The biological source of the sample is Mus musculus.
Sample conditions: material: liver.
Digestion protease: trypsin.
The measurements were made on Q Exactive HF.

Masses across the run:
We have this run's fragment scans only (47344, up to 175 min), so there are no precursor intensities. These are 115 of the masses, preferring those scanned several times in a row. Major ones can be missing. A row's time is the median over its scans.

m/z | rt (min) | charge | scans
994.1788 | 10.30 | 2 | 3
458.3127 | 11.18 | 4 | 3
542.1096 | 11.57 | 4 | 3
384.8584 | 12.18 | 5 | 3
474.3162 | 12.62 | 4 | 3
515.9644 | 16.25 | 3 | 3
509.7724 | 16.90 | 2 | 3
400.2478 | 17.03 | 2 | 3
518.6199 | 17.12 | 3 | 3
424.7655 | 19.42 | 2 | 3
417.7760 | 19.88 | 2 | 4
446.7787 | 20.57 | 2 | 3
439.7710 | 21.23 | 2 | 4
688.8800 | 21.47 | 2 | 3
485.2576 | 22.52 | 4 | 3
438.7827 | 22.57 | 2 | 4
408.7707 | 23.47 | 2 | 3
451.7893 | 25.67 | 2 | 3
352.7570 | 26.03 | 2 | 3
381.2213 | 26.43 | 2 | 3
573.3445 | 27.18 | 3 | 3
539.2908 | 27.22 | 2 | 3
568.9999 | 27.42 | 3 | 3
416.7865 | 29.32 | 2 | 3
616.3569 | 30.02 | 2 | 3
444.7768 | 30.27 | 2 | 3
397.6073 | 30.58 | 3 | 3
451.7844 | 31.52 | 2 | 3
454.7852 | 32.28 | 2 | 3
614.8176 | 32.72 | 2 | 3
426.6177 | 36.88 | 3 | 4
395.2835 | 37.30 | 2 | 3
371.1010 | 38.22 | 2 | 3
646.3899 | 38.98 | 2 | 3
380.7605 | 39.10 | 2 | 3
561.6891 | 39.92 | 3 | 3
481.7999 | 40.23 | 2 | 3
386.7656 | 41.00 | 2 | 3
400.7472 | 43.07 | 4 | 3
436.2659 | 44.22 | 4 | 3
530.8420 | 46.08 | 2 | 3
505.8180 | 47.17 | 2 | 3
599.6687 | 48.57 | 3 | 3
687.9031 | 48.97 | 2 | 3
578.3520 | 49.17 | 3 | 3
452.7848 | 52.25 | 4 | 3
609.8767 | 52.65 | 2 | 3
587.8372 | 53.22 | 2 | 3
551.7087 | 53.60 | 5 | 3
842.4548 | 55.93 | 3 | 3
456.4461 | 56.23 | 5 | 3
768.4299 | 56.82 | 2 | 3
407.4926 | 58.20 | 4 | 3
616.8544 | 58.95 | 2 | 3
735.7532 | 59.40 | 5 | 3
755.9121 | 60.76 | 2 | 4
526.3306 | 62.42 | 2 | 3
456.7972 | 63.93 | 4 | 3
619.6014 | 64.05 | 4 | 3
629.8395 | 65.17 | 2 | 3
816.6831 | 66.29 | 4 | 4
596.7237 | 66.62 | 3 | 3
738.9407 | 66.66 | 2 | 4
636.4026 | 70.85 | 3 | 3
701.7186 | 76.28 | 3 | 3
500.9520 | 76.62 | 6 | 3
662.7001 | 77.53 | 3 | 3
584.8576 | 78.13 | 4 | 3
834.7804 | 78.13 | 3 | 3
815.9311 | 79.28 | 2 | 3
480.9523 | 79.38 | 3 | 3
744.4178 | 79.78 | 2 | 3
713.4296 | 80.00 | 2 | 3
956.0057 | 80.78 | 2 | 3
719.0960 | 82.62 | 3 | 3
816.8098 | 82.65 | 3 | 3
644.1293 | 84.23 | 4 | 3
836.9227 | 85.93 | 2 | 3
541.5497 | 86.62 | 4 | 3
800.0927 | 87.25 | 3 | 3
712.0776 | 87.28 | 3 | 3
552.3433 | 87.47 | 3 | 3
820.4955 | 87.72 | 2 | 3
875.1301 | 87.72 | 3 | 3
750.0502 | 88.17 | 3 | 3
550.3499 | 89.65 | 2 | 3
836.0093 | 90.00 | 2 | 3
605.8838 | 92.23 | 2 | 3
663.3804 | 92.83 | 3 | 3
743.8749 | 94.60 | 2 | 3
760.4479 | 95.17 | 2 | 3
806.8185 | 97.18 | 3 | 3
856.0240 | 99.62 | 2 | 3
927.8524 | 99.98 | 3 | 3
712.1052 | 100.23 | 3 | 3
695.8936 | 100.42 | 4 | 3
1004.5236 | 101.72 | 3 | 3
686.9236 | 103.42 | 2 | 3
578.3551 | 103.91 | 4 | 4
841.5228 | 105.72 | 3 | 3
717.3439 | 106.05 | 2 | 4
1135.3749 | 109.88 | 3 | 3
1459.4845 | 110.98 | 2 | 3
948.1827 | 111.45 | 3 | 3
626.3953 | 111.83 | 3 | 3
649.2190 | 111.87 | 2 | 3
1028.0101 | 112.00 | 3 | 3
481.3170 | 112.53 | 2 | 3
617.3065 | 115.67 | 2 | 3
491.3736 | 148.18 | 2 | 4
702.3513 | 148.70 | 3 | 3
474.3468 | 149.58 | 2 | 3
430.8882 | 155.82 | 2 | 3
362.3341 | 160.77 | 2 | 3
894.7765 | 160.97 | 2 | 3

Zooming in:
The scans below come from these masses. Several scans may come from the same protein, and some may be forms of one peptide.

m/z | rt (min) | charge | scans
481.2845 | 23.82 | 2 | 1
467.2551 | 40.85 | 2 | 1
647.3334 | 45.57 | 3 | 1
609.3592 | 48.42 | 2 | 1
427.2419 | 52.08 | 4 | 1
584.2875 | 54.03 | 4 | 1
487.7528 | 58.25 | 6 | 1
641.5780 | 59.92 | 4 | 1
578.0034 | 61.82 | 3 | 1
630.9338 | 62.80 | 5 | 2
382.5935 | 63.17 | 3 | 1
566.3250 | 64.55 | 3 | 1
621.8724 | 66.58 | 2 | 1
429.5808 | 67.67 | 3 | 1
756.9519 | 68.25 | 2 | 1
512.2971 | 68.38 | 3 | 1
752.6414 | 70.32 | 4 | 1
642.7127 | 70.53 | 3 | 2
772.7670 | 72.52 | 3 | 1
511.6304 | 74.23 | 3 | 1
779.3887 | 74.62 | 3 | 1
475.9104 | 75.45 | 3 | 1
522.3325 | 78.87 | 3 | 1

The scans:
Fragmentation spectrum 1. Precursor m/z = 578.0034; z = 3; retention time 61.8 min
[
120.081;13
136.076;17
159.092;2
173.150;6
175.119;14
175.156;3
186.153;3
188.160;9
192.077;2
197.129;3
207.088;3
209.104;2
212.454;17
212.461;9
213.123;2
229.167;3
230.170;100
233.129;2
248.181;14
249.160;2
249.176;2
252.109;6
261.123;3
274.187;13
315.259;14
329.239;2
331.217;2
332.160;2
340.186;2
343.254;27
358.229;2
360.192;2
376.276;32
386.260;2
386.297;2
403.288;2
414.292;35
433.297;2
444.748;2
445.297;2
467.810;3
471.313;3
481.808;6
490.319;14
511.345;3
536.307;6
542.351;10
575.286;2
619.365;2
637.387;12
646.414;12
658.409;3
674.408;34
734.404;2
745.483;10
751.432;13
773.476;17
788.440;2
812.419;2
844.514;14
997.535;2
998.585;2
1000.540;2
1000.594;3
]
Peak labels: {"120.081": "imm(F)", "136.076": "imm(Y)", "209.104": "int AH", "230.170": "cleaved tag", "233.129": "int PY-CO", "252.109": "int HN", "261.123": "int PY", "315.259": "a1", "332.160": "int APY", "343.254": "b1", "360.192": "int PYV", "376.276": "y1", "386.297": "a2", "414.292": "b2", "444.748": "y5 2+", "490.319": "y2", "511.345": "b3", "637.387": "y3", "646.414": "a4", "674.408": "b4", "734.404": "y4-NH3", "745.483": "a5", "751.432": "y4", "773.476": "b5", "844.514": "b6"}
Proposed sequence: (+229.16)-IAPYVAHNFNK(+229.16) (99%)
Source protein: Pyruvate carboxylase, mitochondrial (Pc, Q05920)

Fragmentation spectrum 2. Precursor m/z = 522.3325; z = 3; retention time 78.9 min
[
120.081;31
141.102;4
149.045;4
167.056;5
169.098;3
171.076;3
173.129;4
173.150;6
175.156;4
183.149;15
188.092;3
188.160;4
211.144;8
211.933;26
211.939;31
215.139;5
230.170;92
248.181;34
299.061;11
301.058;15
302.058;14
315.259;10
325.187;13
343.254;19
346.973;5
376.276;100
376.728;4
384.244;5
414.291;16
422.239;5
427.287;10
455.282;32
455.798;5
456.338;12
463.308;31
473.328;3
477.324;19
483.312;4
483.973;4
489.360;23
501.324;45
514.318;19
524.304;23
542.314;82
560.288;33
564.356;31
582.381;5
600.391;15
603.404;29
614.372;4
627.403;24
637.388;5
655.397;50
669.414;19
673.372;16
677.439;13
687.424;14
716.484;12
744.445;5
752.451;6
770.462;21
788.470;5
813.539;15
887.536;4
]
Peak labels: {"230.170": "cleaved tag", "325.187": "int PLN", "376.276": "y1", "384.244": "b2", "422.239": "int PPLN", "427.287": "a3", "455.282": "b3", "455.798": "y6 2+", "489.360": "y2", "514.318": "a4", "524.304": "b4-H2O", "542.314": "b4", "603.404": "y3", "627.403": "a5", "637.388": "b5-H2O", "655.397": "b5", "716.484": "y4", "752.451": "b6", "813.539": "y5"}
Proposed sequence: (+229.16)-PGASLPPLNLK(+229.16) (99%)
Source protein: Pyruvate carboxylase, mitochondrial (Pc, Q05920)

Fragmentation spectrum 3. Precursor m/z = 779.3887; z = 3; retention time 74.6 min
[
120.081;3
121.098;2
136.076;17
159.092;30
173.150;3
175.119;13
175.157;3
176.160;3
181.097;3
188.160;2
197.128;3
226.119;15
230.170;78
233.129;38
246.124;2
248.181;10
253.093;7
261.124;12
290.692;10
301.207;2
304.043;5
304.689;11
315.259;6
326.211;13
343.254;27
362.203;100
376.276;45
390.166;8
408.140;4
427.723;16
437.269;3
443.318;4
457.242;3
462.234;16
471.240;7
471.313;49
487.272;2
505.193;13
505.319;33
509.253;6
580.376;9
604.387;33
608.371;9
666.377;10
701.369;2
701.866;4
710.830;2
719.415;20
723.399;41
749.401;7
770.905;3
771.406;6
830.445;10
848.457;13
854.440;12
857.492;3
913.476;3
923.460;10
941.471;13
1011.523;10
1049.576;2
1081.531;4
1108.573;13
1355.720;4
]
Peak labels: {"136.076": "imm(Y)", "159.092": "imm(W)", "230.170": "cleaved tag", "233.129": "int PY-CO", "253.093": "int HD", "261.124": "int PY", "304.689": "b3 2+", "315.259": "a1", "343.254": "b1", "362.203": "b4 2+", "376.276": "y1", "390.166": "int PYE", "408.140": "int YED", "427.723": "b5 2+", "443.318": "a2", "462.234": "b6-H2O 2+", "471.240": "b6 2+", "471.313": "b2", "505.193": "int PYED", "505.319": "y2", "580.376": "a3", "604.387": "y3", "608.371": "b3", "719.415": "y4", "723.399": "b4", "830.445": "y5-H2O", "848.457": "y5", "854.440": "b5", "913.476": "a6", "923.460": "b6-H2O", "941.471": "b6", "1011.523": "y6", "1108.573": "y7"}
Proposed sequence: (+229.16)-LQHDMSWTPYEDVEK(+229.16) (90%)
Source protein: Uncharacterized protein C1orf50 homolog (Q5EBG8)

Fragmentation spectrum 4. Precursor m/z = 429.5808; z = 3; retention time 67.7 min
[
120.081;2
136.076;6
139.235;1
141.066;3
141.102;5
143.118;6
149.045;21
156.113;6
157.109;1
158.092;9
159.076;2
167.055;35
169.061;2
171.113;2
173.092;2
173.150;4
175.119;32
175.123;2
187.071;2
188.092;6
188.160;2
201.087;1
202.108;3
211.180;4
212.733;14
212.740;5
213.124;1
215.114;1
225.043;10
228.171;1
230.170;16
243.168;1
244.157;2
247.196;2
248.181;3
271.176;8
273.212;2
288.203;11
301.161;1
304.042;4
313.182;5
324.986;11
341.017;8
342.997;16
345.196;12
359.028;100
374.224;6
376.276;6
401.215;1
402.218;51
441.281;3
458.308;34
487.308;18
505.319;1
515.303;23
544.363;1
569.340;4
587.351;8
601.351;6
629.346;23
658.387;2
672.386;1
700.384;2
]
Peak labels: {"143.118": "int GL-CO", "157.109": "y1-H2O", "158.092": "y1-NH3", "159.076": "int EG-CO", "169.061": "int EG-H2O", "171.113": "int GL", "173.092": "int AE-CO", "175.119": "y1", "187.071": "int EG", "201.087": "int AE", "230.170": "cleaved tag", "271.176": "y2-NH3", "288.203": "y2", "345.196": "b1", "374.224": "a2", "402.218": "b2", "441.281": "y4-NH3", "458.308": "y4", "487.308": "a3", "515.303": "b3", "569.340": "y5-H2O", "587.351": "y5", "601.351": "a4", "629.346": "b4", "658.387": "y6", "672.386": "a5", "700.384": "b5"}
Proposed sequence: (+229.16)-DGLNAEGLLR (99%)
Source protein: Regucalcin (Rgn, Q64374)

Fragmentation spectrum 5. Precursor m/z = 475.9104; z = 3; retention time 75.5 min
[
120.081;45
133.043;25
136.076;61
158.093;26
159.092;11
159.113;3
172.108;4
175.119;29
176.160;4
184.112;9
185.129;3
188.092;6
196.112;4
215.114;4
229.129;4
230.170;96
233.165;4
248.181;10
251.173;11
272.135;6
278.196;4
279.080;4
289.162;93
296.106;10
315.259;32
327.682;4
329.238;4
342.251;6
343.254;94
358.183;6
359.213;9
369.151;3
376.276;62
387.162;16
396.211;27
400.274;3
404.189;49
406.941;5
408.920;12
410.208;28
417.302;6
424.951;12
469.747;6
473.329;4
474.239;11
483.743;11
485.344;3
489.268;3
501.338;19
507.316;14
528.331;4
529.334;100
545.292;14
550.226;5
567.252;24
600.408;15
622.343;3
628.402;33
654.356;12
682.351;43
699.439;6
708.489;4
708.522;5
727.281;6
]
Peak labels: {"133.043": "imm(C(cam))", "136.076": "imm(Y)", "158.093": "y1-NH3", "159.092": "imm(W)", "175.119": "y1", "215.114": "y2-NH3", "230.170": "cleaved tag", "272.135": "y3-NH3", "289.162": "y3", "315.259": "a1", "343.254": "b1", "387.162": "y4-NH3", "404.189": "y4", "501.338": "a2", "529.334": "b2", "550.226": "y5-NH3", "567.252": "y5", "600.408": "a3", "628.402": "b3", "699.439": "b4", "727.281": "y6"}
Proposed sequence: (+229.16)-LWVAC(+57.02)YN(+0.98)GGR (99%)
Source protein: Regucalcin (Rgn, Q64374)

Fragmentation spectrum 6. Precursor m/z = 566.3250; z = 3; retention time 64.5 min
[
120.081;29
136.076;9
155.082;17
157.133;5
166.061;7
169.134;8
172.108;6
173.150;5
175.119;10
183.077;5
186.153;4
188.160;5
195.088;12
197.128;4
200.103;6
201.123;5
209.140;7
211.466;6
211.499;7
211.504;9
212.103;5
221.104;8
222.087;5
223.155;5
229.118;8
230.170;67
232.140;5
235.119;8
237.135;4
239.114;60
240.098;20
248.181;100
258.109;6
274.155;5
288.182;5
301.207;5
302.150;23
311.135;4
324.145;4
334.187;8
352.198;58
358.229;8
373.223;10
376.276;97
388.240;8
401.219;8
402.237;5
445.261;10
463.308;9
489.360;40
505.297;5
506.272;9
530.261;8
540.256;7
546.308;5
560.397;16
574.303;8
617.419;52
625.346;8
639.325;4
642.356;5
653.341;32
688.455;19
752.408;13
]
Peak labels: {"120.081": "imm(F)", "155.082": "int PG", "172.108": "int QA-CO", "200.103": "int QA", "201.123": "int VE-CO", "221.104": "b2-H2O", "229.118": "int VE", "230.170": "cleaved tag", "239.114": "b2", "240.098": "int EQ-H2O", "258.109": "int EQ", "302.150": "int PGF", "334.187": "b3-H2O", "352.198": "b3", "376.276": "y1", "401.219": "int PGFV", "489.360": "y2", "506.272": "b5", "530.261": "int PGFVE", "560.397": "y3", "617.419": "y4", "625.346": "a6", "653.341": "b6", "688.455": "y5", "752.408": "b7"}
Proposed sequence: THLPGFVEQAGALK(+229.16) (99%)
Source protein: Peroxiredoxin-5, mitochondrial (Prdx5, P99029)

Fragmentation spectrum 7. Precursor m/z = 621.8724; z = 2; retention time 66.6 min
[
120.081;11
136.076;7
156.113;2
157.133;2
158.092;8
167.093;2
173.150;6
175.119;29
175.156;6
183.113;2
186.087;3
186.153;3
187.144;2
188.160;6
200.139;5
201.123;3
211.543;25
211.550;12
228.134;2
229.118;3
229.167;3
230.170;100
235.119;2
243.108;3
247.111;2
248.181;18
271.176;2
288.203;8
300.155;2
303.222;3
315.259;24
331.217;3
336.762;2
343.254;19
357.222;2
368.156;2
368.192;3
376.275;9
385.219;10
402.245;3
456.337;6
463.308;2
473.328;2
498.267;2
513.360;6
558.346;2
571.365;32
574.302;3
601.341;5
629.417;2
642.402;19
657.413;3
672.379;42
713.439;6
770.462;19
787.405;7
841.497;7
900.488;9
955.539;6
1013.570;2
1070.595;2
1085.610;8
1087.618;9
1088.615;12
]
Peak labels: {"158.092": "y1-NH3", "175.119": "y1", "186.087": "int AN", "200.139": "int NL-CO", "201.123": "int LD-CO", "228.134": "int NL", "229.118": "int LD", "230.170": "cleaved tag", "243.108": "int GAN", "271.176": "y2-NH3", "288.203": "y2", "300.155": "int LDA", "315.259": "a1", "343.254": "b1", "385.219": "y3-NH3", "402.245": "y3", "456.337": "b2", "571.365": "b3", "601.341": "y6", "642.402": "b4", "672.379": "y7", "713.439": "b5", "770.462": "b6", "787.405": "y8", "841.497": "b7", "900.488": "y9", "955.539": "b8"}
Proposed sequence: (+229.16)-LLDAAGANLR (99%)
Source protein: Glyoxylate reductase/hydroxypyruvate reductase (Grhpr, Q91Z53)

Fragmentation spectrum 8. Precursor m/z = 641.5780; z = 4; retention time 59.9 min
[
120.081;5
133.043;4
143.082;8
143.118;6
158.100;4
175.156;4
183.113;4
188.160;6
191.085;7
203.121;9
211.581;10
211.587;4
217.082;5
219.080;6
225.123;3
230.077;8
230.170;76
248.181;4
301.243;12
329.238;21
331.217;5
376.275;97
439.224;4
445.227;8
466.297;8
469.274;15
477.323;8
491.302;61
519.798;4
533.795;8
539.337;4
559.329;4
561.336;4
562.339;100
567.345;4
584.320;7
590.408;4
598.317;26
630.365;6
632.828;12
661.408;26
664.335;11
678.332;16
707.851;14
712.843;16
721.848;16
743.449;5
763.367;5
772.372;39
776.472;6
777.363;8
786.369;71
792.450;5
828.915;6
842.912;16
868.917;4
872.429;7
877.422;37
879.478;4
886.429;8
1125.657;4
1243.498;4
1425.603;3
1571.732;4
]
Peak labels: {"133.043": "imm(C(cam))", "191.085": "int SM-CO", "217.082": "int SE", "219.080": "int SM", "230.170": "cleaved tag", "301.243": "a1", "329.238": "b1", "376.275": "y1", "466.297": "b2", "469.274": "b6 2+", "491.302": "y2", "533.795": "b7 2+", "562.339": "y3", "567.345": "b3", "598.317": "b8 2+", "661.408": "y4", "678.332": "b9 2+", "712.843": "b10-H2O 2+", "721.848": "b10 2+", "777.363": "b11-H2O 2+", "786.369": "b11 2+", "792.450": "y5", "842.912": "b12 2+", "877.422": "b13-H2O 2+", "879.478": "y6", "886.429": "b13 2+", "1571.732": "b11"}
Proposed sequence: (+229.16)-VHTVRDEEC(+57.02)SELSMVADK(+229.16) (99%)
Source protein: Major urinary protein 17 (Mup17, B5X0G2)

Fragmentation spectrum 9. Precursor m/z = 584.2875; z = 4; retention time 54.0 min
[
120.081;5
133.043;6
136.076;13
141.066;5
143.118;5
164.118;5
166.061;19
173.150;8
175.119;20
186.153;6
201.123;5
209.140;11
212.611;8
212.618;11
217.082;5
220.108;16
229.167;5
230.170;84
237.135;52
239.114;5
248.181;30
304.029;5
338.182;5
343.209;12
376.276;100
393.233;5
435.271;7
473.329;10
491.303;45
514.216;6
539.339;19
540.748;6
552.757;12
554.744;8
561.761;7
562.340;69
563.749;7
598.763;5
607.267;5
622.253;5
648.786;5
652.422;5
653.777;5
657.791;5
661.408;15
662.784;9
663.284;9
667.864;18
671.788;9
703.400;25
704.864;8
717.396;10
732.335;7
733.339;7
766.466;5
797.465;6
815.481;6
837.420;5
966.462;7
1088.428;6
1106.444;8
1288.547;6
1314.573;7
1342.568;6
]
Relative to scan 8, the neutral mass is about 229.16 Da lighter. Shared peaks include scan 8's y1, y2, y3 and y4. Moved by the same mass, divided by the ion's charge: that scan's b2 to 237.135, b3 to 338.182, b9 2+ to 563.749, b10 2+ to 607.267, b11 to 1342.568.
Peak labels: {"133.043": "imm(C(cam))", "201.123": "int TV", "209.140": "a2", "217.082": "int SE", "230.170": "cleaved tag", "237.135": "b2", "239.114": "int HT", "338.182": "b3", "376.276": "y1", "491.303": "y2", "554.744": "b9-H2O 2+", "562.340": "y3", "563.749": "b9 2+", "607.267": "b10 2+", "661.408": "y4", "662.784": "b11-H2O 2+", "663.284": "b11-H2O 2+ isotope", "671.788": "b11 2+", "837.420": "b7", "966.462": "b8", "1314.573": "a11", "1342.568": "b11"}
Proposed sequence: VHTVRDEEC(+57.02)SELSMVADK(+229.16) (99%)
Source protein: Major urinary protein 17 (Mup17, B5X0G2)

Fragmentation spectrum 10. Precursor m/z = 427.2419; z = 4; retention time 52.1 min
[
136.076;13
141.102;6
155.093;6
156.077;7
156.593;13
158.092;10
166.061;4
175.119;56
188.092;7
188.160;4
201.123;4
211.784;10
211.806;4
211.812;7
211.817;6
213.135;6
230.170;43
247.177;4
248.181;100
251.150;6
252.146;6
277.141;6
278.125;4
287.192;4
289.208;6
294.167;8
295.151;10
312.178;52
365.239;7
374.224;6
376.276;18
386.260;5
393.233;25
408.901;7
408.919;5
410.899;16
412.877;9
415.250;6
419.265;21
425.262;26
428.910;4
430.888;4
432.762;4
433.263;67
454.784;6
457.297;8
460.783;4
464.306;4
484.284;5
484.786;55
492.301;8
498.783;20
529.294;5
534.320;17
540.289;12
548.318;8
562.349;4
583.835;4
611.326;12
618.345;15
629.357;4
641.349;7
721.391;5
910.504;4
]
Peak labels: {"156.593": "y2 2+", "158.092": "y1-NH3", "175.119": "y1", "213.135": "y3 2+", "230.170": "cleaved tag", "294.167": "y2-H2O", "295.151": "y2-NH3", "312.178": "y2", "425.262": "y3", "611.326": "y5"}
Proposed sequence: (+229.16)-MM(+15.99)K(+229.16)DLEGLHR via the M+2 peak (50%) / (+229.16)-M(+15.99)MK(+229.16)DLEGLHR via the M+2 peak (45%)
Source protein: Stromal interaction molecule 1 (Stim1, P70302)

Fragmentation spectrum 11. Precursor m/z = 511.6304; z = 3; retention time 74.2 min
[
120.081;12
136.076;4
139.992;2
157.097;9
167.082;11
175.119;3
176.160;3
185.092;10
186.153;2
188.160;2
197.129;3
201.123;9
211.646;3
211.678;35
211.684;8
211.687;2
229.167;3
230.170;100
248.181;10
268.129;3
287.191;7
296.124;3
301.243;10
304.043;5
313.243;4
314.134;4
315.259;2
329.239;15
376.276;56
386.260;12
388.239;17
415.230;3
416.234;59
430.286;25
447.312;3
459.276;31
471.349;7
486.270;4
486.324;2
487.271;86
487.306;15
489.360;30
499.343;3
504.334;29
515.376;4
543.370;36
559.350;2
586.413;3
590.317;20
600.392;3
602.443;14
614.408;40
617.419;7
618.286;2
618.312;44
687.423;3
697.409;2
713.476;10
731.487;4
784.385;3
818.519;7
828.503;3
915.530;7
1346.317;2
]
Peak labels: {"230.170": "cleaved tag", "287.191": "b1", "296.124": "int PSE-H2O", "314.134": "int PSE", "388.239": "a2", "416.234": "b2", "459.276": "a3", "471.349": "y2-H2O", "487.271": "b3", "489.360": "y2", "590.317": "a4", "600.392": "int ELK(+229.16)", "602.443": "y3", "618.312": "b4", "687.423": "int SELK(+229.16)", "713.476": "y4-H2O", "731.487": "y4", "784.385": "b6-H2O", "818.519": "y5"}
Proposed sequence: (+229.16)-GEAMPSELK(+229.16)L (99%)
Source protein: Glyoxylate reductase/hydroxypyruvate reductase (Grhpr, Q91Z53)

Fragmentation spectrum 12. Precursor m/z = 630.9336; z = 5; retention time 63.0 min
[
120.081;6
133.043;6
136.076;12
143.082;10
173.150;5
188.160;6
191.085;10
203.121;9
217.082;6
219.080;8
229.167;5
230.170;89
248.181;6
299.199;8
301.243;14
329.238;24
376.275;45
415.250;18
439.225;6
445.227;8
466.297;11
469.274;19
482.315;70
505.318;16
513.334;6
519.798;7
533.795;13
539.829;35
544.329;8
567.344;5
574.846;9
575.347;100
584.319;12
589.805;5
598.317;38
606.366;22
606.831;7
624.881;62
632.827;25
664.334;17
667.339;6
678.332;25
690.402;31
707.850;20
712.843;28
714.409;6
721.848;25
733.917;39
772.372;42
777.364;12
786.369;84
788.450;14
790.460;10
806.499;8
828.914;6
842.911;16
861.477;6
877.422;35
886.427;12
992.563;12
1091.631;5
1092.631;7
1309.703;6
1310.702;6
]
Compared with scan 8, the neutral mass is about 587.35 Da heavier. Recurring here: scan 8's b7 2+, b8 2+, b9 2+, b10 2+, b11 2+, b12 2+, b13 2+ and y1.
Peak labels: {"133.043": "imm(C(cam))", "191.085": "int SM-CO", "217.082": "int SE", "219.080": "int SM", "230.170": "cleaved tag", "301.243": "a1", "329.238": "b1", "376.275": "y1", "466.297": "b2", "469.274": "b6 2+", "482.315": "y4 2+", "505.318": "y2", "533.795": "b7 2+", "539.829": "y5 2+", "544.329": "int ADK(+229.16)", "567.344": "b3", "575.347": "y6 2+", "589.805": "b8-NH3 2+", "598.317": "b8 2+", "606.366": "y3", "624.881": "y7 2+", "678.332": "b9 2+", "690.402": "y8 2+", "712.843": "b10-H2O 2+", "721.848": "b10 2+", "733.917": "y9 2+", "777.364": "b11-H2O 2+", "786.369": "b11 2+", "790.460": "y10 2+", "842.911": "b12 2+", "877.422": "b13-H2O 2+", "886.427": "b13 2+"}
Proposed sequence: (+229.16)-VHTVRDEEC(+57.02)SELSMVADK(+229.16)TEK(+229.16) (99%)
Source protein: Major urinary protein 17 (Mup17, B5X0G2)

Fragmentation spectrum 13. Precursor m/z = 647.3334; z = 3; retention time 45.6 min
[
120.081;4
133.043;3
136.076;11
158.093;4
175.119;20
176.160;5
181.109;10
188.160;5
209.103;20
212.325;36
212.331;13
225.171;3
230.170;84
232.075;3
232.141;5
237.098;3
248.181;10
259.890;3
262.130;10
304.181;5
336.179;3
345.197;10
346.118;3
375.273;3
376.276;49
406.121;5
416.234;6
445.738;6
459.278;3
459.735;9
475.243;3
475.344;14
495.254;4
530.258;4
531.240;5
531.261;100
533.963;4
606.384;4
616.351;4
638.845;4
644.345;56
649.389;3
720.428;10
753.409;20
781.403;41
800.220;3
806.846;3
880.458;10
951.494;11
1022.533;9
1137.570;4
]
Peak labels: {"133.043": "imm(C(cam))", "181.109": "int HA-CO", "209.103": "int HA", "230.170": "cleaved tag", "232.075": "int AC(+57.02)", "345.197": "b1", "346.118": "int AC(+57.02)N", "376.276": "y1", "406.121": "int C(+57.02)NM", "416.234": "b2", "459.735": "b6 2+", "475.344": "y2", "495.254": "b7 2+", "531.261": "b3", "606.384": "y3", "616.351": "a4", "644.345": "b4", "720.428": "y4", "753.409": "a5", "781.403": "b5", "880.458": "y5", "951.494": "y6", "1022.533": "y7"}
Proposed sequence: (+229.16)-DADLHHAAC(+57.02)NMVK(+229.16) (99%)
Source protein: Uncharacterized protein C1orf50 homolog (Q5EBG8)

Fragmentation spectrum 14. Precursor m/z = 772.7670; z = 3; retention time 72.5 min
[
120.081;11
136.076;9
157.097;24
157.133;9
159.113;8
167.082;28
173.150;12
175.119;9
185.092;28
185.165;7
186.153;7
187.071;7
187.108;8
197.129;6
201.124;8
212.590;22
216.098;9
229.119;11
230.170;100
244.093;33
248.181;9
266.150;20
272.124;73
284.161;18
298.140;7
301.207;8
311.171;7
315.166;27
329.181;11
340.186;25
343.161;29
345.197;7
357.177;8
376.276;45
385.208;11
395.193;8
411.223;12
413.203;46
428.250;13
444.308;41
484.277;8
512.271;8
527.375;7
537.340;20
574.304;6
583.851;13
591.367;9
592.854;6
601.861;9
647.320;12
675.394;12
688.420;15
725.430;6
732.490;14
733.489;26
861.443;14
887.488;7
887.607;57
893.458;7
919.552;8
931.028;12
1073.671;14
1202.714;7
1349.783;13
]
Peak labels: {"120.081": "imm(F)", "157.097": "b2", "230.170": "cleaved tag", "244.093": "int GDA", "266.150": "int PSV-H2O", "272.124": "b3", "284.161": "int PSV", "315.166": "a4", "343.161": "b4", "357.177": "int GDAI", "376.276": "y1", "413.203": "int PSVE", "444.308": "y4 2+", "512.271": "int PSVEV", "537.340": "y6 2+", "592.854": "y7-H2O 2+", "601.861": "y7 2+", "675.394": "y8 2+", "887.607": "y4", "931.028": "y13 2+", "1073.671": "y6", "1202.714": "y7", "1349.783": "y8"}
Proposed sequence: VGDAIPSVEVFEGEPGK(+229.16)K(+229.16) (99%)
Source protein: Peroxiredoxin-5, mitochondrial (Prdx5, P99029)

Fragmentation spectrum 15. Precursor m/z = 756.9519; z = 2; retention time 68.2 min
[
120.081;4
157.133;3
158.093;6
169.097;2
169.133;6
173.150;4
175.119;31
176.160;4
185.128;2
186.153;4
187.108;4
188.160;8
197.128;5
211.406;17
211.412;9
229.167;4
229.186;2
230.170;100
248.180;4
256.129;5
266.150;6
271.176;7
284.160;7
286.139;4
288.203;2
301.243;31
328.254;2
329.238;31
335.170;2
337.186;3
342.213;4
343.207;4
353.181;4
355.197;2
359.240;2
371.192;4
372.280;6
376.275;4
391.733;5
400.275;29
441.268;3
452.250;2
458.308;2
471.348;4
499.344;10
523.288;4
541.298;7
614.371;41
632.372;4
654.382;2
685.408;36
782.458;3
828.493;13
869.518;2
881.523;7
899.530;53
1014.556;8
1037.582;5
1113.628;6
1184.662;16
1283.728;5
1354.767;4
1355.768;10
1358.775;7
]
Peak labels: {"157.133": "int AL-CO", "158.093": "y1-NH3", "169.097": "int AP", "169.133": "int PV-CO", "175.119": "y1", "185.128": "int AL", "187.108": "int VS", "197.128": "int PV", "230.170": "cleaved tag", "266.150": "int PVS-H2O", "271.176": "y2-NH3", "284.160": "int PVS", "286.139": "int AVD", "288.203": "y2", "301.243": "a1", "329.238": "b1", "342.213": "y3-NH3", "355.197": "int APVS", "359.240": "y3", "371.192": "int PVSS", "372.280": "a2", "400.275": "b2", "441.268": "y9-H2O 2+", "458.308": "y4", "471.348": "a3", "499.344": "b3", "541.298": "int PVSSVA", "614.371": "b4", "632.372": "y6", "685.408": "b5", "782.458": "b6", "828.493": "y8", "881.523": "b7", "899.530": "y9", "1014.556": "y10", "1037.582": "b9-H2O", "1113.628": "y11", "1184.662": "y12"}
Proposed sequence: (+229.16)-VAVDAPVSSVALR (99%)
Source protein: Regucalcin (Rgn, Q64374)

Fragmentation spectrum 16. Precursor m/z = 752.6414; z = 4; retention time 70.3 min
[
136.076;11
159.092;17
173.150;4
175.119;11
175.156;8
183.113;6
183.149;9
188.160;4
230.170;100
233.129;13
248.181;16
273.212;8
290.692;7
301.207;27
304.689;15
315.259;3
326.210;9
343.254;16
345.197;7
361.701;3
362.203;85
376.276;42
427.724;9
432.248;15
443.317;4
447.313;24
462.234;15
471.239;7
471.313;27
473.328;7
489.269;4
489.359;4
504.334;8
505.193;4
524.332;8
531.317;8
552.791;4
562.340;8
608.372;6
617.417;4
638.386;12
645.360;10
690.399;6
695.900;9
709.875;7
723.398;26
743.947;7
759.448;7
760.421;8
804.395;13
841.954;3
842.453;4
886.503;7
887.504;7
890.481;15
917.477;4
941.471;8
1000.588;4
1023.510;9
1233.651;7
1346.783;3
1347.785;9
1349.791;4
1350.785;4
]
Relative to scan 3, the neutral mass is about 671.39 Da heavier. The peaks in common include that scan's b3, b3 2+, b4, b4 2+, b5 2+, b6, b6 2+ and y1.
Peak labels: {"136.076": "imm(Y)", "159.092": "imm(W)", "230.170": "cleaved tag", "304.689": "b3 2+", "315.259": "a1", "343.254": "b1", "362.203": "b4 2+", "376.276": "y1", "427.724": "b5 2+", "443.317": "a2", "447.313": "y2", "462.234": "b6-H2O 2+", "471.239": "b6 2+", "471.313": "b2", "505.193": "int PYED", "524.332": "y5 2+", "562.340": "y3", "608.372": "b3", "638.386": "y7 2+", "690.399": "y4", "695.900": "y8 2+", "723.398": "b4", "760.421": "y9 2+", "841.954": "y10 2+", "842.453": "y10 2+ isotope", "890.481": "y11 2+", "941.471": "b6"}
Proposed sequence: (+229.16)-LQHDMSWTPYEDVEK(+229.16)QDAK(+229.16) (99%)
Source protein: Uncharacterized protein C1orf50 homolog (Q5EBG8)

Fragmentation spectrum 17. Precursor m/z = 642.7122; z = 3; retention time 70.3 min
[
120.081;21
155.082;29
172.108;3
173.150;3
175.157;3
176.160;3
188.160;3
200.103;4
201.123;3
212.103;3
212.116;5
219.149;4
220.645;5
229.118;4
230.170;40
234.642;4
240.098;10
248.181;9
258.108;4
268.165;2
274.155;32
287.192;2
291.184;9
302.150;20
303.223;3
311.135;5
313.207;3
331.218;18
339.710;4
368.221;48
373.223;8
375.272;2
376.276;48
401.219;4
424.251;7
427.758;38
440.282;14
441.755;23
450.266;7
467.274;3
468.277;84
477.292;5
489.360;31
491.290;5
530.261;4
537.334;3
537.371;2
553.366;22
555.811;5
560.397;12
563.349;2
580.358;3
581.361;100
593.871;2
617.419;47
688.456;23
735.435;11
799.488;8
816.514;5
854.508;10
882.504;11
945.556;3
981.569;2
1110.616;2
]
Compared with scan 6, this peptide measures about 229.16 Da heavier. Shared peaks include that scan's y1, y2, y3, y4 and y5. Moved by the same mass: that scan's b2 to 468.277, b3 to 581.361, b5 to 735.435, b6 to 882.504, b7 to 981.569.
Peak labels: {"120.081": "imm(F)", "155.082": "int PG", "172.108": "int QA-CO", "200.103": "int QA", "201.123": "int VE-CO", "229.118": "int VE", "230.170": "cleaved tag", "234.642": "b2 2+", "240.098": "int EQ-H2O", "258.108": "int EQ", "268.165": "int LPG", "291.184": "b3 2+", "302.150": "int PGF", "303.223": "a1", "331.218": "b1", "339.710": "b4 2+", "368.221": "b5 2+", "376.276": "y1", "401.219": "int PGFV", "440.282": "a2", "441.755": "b6 2+", "450.266": "b2-H2O", "468.277": "b2", "489.360": "y2", "491.290": "b7 2+", "530.261": "int PGFVE", "553.366": "a3", "555.811": "b8 2+", "560.397": "y3", "563.349": "b3-H2O", "581.361": "b3", "617.419": "y4", "688.456": "y5", "735.435": "b5", "799.488": "y6-NH3", "816.514": "y6", "854.508": "a6", "882.504": "b6", "945.556": "y7", "981.569": "b7", "1110.616": "b8"}
Proposed sequence: (+229.16)-THLPGFVEQAGALK(+229.16) (99%)
Source protein: Peroxiredoxin-5, mitochondrial (Prdx5, P99029)

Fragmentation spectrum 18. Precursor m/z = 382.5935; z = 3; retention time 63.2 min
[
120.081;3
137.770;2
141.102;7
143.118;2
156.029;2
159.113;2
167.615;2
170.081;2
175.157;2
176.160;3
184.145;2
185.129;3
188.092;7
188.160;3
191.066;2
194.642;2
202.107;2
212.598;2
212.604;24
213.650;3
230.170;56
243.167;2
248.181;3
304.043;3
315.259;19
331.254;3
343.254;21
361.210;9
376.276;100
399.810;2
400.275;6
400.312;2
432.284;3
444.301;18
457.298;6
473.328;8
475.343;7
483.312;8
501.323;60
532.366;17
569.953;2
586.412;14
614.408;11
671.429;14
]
Peak labels: {"230.170": "cleaved tag", "315.259": "a1", "343.254": "b1", "376.276": "y1", "444.301": "b2", "473.328": "a3", "475.343": "y2", "483.312": "b3-H2O", "501.323": "b3", "532.366": "y3", "586.412": "a4", "614.408": "b4", "671.429": "b5"}
Proposed sequence: (+229.16)-ITGLGVK(+229.16) (99%)
Source protein: Regucalcin (Rgn, Q64374)

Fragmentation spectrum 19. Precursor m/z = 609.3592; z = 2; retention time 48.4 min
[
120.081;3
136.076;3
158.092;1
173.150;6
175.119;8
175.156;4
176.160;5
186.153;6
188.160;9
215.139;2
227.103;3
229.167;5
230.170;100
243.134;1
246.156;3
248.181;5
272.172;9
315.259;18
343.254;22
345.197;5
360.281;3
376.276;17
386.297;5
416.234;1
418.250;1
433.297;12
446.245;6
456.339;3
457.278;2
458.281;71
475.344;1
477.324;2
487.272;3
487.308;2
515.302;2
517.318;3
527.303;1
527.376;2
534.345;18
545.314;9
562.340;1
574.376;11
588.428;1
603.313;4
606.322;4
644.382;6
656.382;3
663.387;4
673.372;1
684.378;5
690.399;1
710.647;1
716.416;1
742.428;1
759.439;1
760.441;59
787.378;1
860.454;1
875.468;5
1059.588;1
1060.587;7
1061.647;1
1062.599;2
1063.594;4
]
Peak labels: {"227.103": "int PE", "230.170": "cleaved tag", "315.259": "a1", "343.254": "b1", "376.276": "y1", "433.297": "y2", "458.281": "b2", "517.318": "y3-NH3", "534.345": "y3", "656.382": "a4", "663.387": "y4", "684.378": "b4", "742.428": "y5-H2O", "760.441": "y5", "875.468": "y6"}
Proposed sequence: (+229.16)-LDPETGK(+229.16) (99%)
Source protein: Regucalcin (Rgn, Q64374)

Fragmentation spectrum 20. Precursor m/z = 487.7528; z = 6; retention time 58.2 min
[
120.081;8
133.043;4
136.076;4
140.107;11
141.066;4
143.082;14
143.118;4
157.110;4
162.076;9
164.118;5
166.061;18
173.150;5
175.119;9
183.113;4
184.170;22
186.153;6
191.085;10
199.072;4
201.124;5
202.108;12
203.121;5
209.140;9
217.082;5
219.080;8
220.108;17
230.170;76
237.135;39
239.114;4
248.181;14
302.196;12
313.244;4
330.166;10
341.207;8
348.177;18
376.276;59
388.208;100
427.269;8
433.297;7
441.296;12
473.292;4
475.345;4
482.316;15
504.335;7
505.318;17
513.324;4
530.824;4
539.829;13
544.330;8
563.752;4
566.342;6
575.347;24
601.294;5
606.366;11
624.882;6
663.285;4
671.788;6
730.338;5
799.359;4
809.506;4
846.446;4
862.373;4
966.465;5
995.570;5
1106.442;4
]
Compared with scan 12, the neutral mass is about 229.16 Da lighter. Shared peaks include that scan's y1, y2, y3, y4 2+, y5 2+, y6 2+ and y7 2+. Moved by the same mass, divided by the ion's charge: scan 12's b2 to 237.135, b9 2+ to 563.752, b11 2+ to 671.788.
Peak labels: {"133.043": "imm(C(cam))", "209.140": "a2", "230.170": "cleaved tag", "237.135": "b2", "330.166": "int SEL", "376.276": "y1", "482.316": "y4 2+", "505.318": "y2", "530.824": "y5-H2O 2+", "539.829": "y5 2+", "544.330": "int ADK(+229.16)", "563.752": "b9 2+", "566.342": "y6-H2O 2+", "575.347": "y6 2+", "606.366": "y3", "624.882": "y7 2+", "671.788": "b11 2+", "966.465": "b8"}
Proposed sequence: VHTVRDEEC(+57.02)SELSMVADK(+229.16)TEK(+229.16) (99%)
Source protein: Major urinary protein 17 (Mup17, B5X0G2)

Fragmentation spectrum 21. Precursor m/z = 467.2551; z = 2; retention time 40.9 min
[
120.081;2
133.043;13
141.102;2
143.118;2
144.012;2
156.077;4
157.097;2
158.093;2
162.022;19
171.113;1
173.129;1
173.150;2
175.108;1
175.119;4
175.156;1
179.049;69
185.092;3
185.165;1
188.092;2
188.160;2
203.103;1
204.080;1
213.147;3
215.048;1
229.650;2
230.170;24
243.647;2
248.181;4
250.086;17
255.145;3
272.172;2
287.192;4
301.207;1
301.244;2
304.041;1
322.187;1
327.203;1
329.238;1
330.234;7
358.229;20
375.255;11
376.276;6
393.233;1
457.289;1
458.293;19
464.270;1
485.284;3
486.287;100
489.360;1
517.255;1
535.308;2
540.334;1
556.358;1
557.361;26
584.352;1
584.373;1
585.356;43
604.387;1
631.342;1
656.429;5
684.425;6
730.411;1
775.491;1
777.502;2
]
Peak labels: {"133.043": "imm(C(cam))", "143.118": "int VA-CO", "171.113": "int VA", "179.049": "y1", "230.170": "cleaved tag", "250.086": "y2", "287.192": "b1", "327.203": "int QVV", "330.234": "a2", "358.229": "b2", "458.293": "a3", "486.287": "b3", "557.361": "a4", "585.356": "b4", "656.429": "a5", "684.425": "b5"}
Proposed sequence: (+229.16)-GAQVVAC(+57.02) (98%)
Source protein: Peroxiredoxin-5, mitochondrial (Prdx5, P99029)

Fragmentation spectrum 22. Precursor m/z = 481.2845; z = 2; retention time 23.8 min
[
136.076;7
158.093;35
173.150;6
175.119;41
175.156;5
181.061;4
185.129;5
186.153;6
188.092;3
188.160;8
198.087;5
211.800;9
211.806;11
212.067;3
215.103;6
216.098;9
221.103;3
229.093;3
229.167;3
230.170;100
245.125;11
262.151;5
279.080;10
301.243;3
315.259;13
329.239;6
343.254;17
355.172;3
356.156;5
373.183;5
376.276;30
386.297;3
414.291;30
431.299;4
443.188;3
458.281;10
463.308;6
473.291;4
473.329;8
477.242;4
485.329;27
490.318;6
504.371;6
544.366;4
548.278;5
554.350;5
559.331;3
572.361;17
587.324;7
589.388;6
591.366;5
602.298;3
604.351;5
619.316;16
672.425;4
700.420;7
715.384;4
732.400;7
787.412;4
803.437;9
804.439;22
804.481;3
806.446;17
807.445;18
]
Peak labels: {"158.093": "y1-NH3", "175.119": "y1", "230.170": "cleaved tag", "245.125": "y2-NH3", "262.151": "y2", "315.259": "a1", "343.254": "b1", "373.183": "y3-NH3", "386.297": "a2", "414.291": "b2", "477.242": "y4", "485.329": "b3", "544.366": "a4", "548.278": "y5", "554.350": "b4-H2O", "572.361": "b4", "619.316": "y6", "672.425": "a5", "700.420": "b5"}
Proposed sequence: (+229.16)-LAASQSR (99%)
Source protein: Insulin-like growth factor-binding protein 4 (Igfbp4, P47879)

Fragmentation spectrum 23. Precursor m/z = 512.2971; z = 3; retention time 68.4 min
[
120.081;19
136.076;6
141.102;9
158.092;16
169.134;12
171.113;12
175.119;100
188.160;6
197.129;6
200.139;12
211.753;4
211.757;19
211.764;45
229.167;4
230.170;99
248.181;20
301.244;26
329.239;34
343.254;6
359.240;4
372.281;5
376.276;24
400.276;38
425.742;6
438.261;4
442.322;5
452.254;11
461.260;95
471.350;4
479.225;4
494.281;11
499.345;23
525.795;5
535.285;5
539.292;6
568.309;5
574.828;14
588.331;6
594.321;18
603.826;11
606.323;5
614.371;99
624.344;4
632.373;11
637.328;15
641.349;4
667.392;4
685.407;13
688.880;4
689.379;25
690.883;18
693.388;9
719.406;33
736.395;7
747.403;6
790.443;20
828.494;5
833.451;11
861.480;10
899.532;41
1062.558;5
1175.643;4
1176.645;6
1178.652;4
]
Peak labels: no assignments
Proposed sequence: unassigned

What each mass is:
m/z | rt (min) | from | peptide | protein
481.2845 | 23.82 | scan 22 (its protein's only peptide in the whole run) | (+229.16)-LAASQSR | Igfbp4 (rests on one peptide)
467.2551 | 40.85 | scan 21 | (+229.16)-GAQVVAC(+57.02) | Prdx5
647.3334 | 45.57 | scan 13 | (+229.16)-DADLHHAAC(+57.02)NMVK(+229.16) | Uncharacterized protein C1orf50 homolog (Q5EBG8)
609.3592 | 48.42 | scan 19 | (+229.16)-LDPETGK(+229.16) | Rgn
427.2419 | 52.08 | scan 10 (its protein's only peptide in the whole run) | (+229.16)-MM(+15.99)K(+229.16)DLEGLHR via the M+2 peak (site uncertain) | Stim1 (rests on one peptide)
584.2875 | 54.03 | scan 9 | VHTVRDEEC(+57.02)SELSMVADK(+229.16) | Mup17
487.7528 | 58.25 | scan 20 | VHTVRDEEC(+57.02)SELSMVADK(+229.16)TEK(+229.16) | Mup17
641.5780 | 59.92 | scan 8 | (+229.16)-VHTVRDEEC(+57.02)SELSMVADK(+229.16) | Mup17
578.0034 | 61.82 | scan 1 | (+229.16)-IAPYVAHNFNK(+229.16) | Pc
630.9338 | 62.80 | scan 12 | (+229.16)-VHTVRDEEC(+57.02)SELSMVADK(+229.16)TEK(+229.16) | Mup17
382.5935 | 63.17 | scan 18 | (+229.16)-ITGLGVK(+229.16) | Rgn
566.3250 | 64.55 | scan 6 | THLPGFVEQAGALK(+229.16) | Prdx5
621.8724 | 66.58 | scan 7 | (+229.16)-LLDAAGANLR | Grhpr
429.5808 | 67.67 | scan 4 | (+229.16)-DGLNAEGLLR | Rgn
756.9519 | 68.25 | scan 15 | (+229.16)-VAVDAPVSSVALR | Rgn
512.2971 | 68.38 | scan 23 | unknown | -
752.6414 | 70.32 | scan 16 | (+229.16)-LQHDMSWTPYEDVEK(+229.16)QDAK(+229.16) | Uncharacterized protein C1orf50 homolog (Q5EBG8)
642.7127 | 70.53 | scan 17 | (+229.16)-THLPGFVEQAGALK(+229.16) | Prdx5
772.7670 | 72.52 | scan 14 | VGDAIPSVEVFEGEPGK(+229.16)K(+229.16) | Prdx5
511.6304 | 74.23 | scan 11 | (+229.16)-GEAMPSELK(+229.16)L | Grhpr
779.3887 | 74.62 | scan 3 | (+229.16)-LQHDMSWTPYEDVEK(+229.16) | Uncharacterized protein C1orf50 homolog (Q5EBG8)
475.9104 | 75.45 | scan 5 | (+229.16)-LWVAC(+57.02)YN(+0.98)GGR | Rgn
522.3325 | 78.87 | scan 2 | (+229.16)-PGASLPPLNLK(+229.16) | Pc

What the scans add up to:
- Scans 1 and 2: 2 peptides of Pyruvate carboxylase, mitochondrial (Pc, Q05920). These scans cover residues 590-600 and 978-988 of its 1178 residues.
- Scans 3, 13 and 16: 3 peptides of Uncharacterized protein C1orf50 homolog (Q5EBG8). These scans cover residues 102-114 and 154-172 of its 199 residues.
- Scans 4, 5, 15, 18 and 19: 5 peptides of Regucalcin (Rgn, Q64374). These scans cover residues 52-64, 214-223, 227-233, 265-274 and 284-290 of its 299 residues.
- Scans 6, 14, 17 and 21: 3 peptides of Peroxiredoxin-5, mitochondrial (Prdx5, P99029). These scans cover residues 54-71, 99-112 and 115-121 of its 210 residues.
- Scans 7 and 11: 2 peptides of Glyoxylate reductase/hydroxypyruvate reductase (Grhpr, Q91Z53). These scans cover residues 67-76 and 319-328 of its 328 residues.
- Scans 8, 9, 12 and 20: 2 peptides of Major urinary protein 17 (Mup17, B5X0G2). These scans cover residues 74-94 of its 180 residues.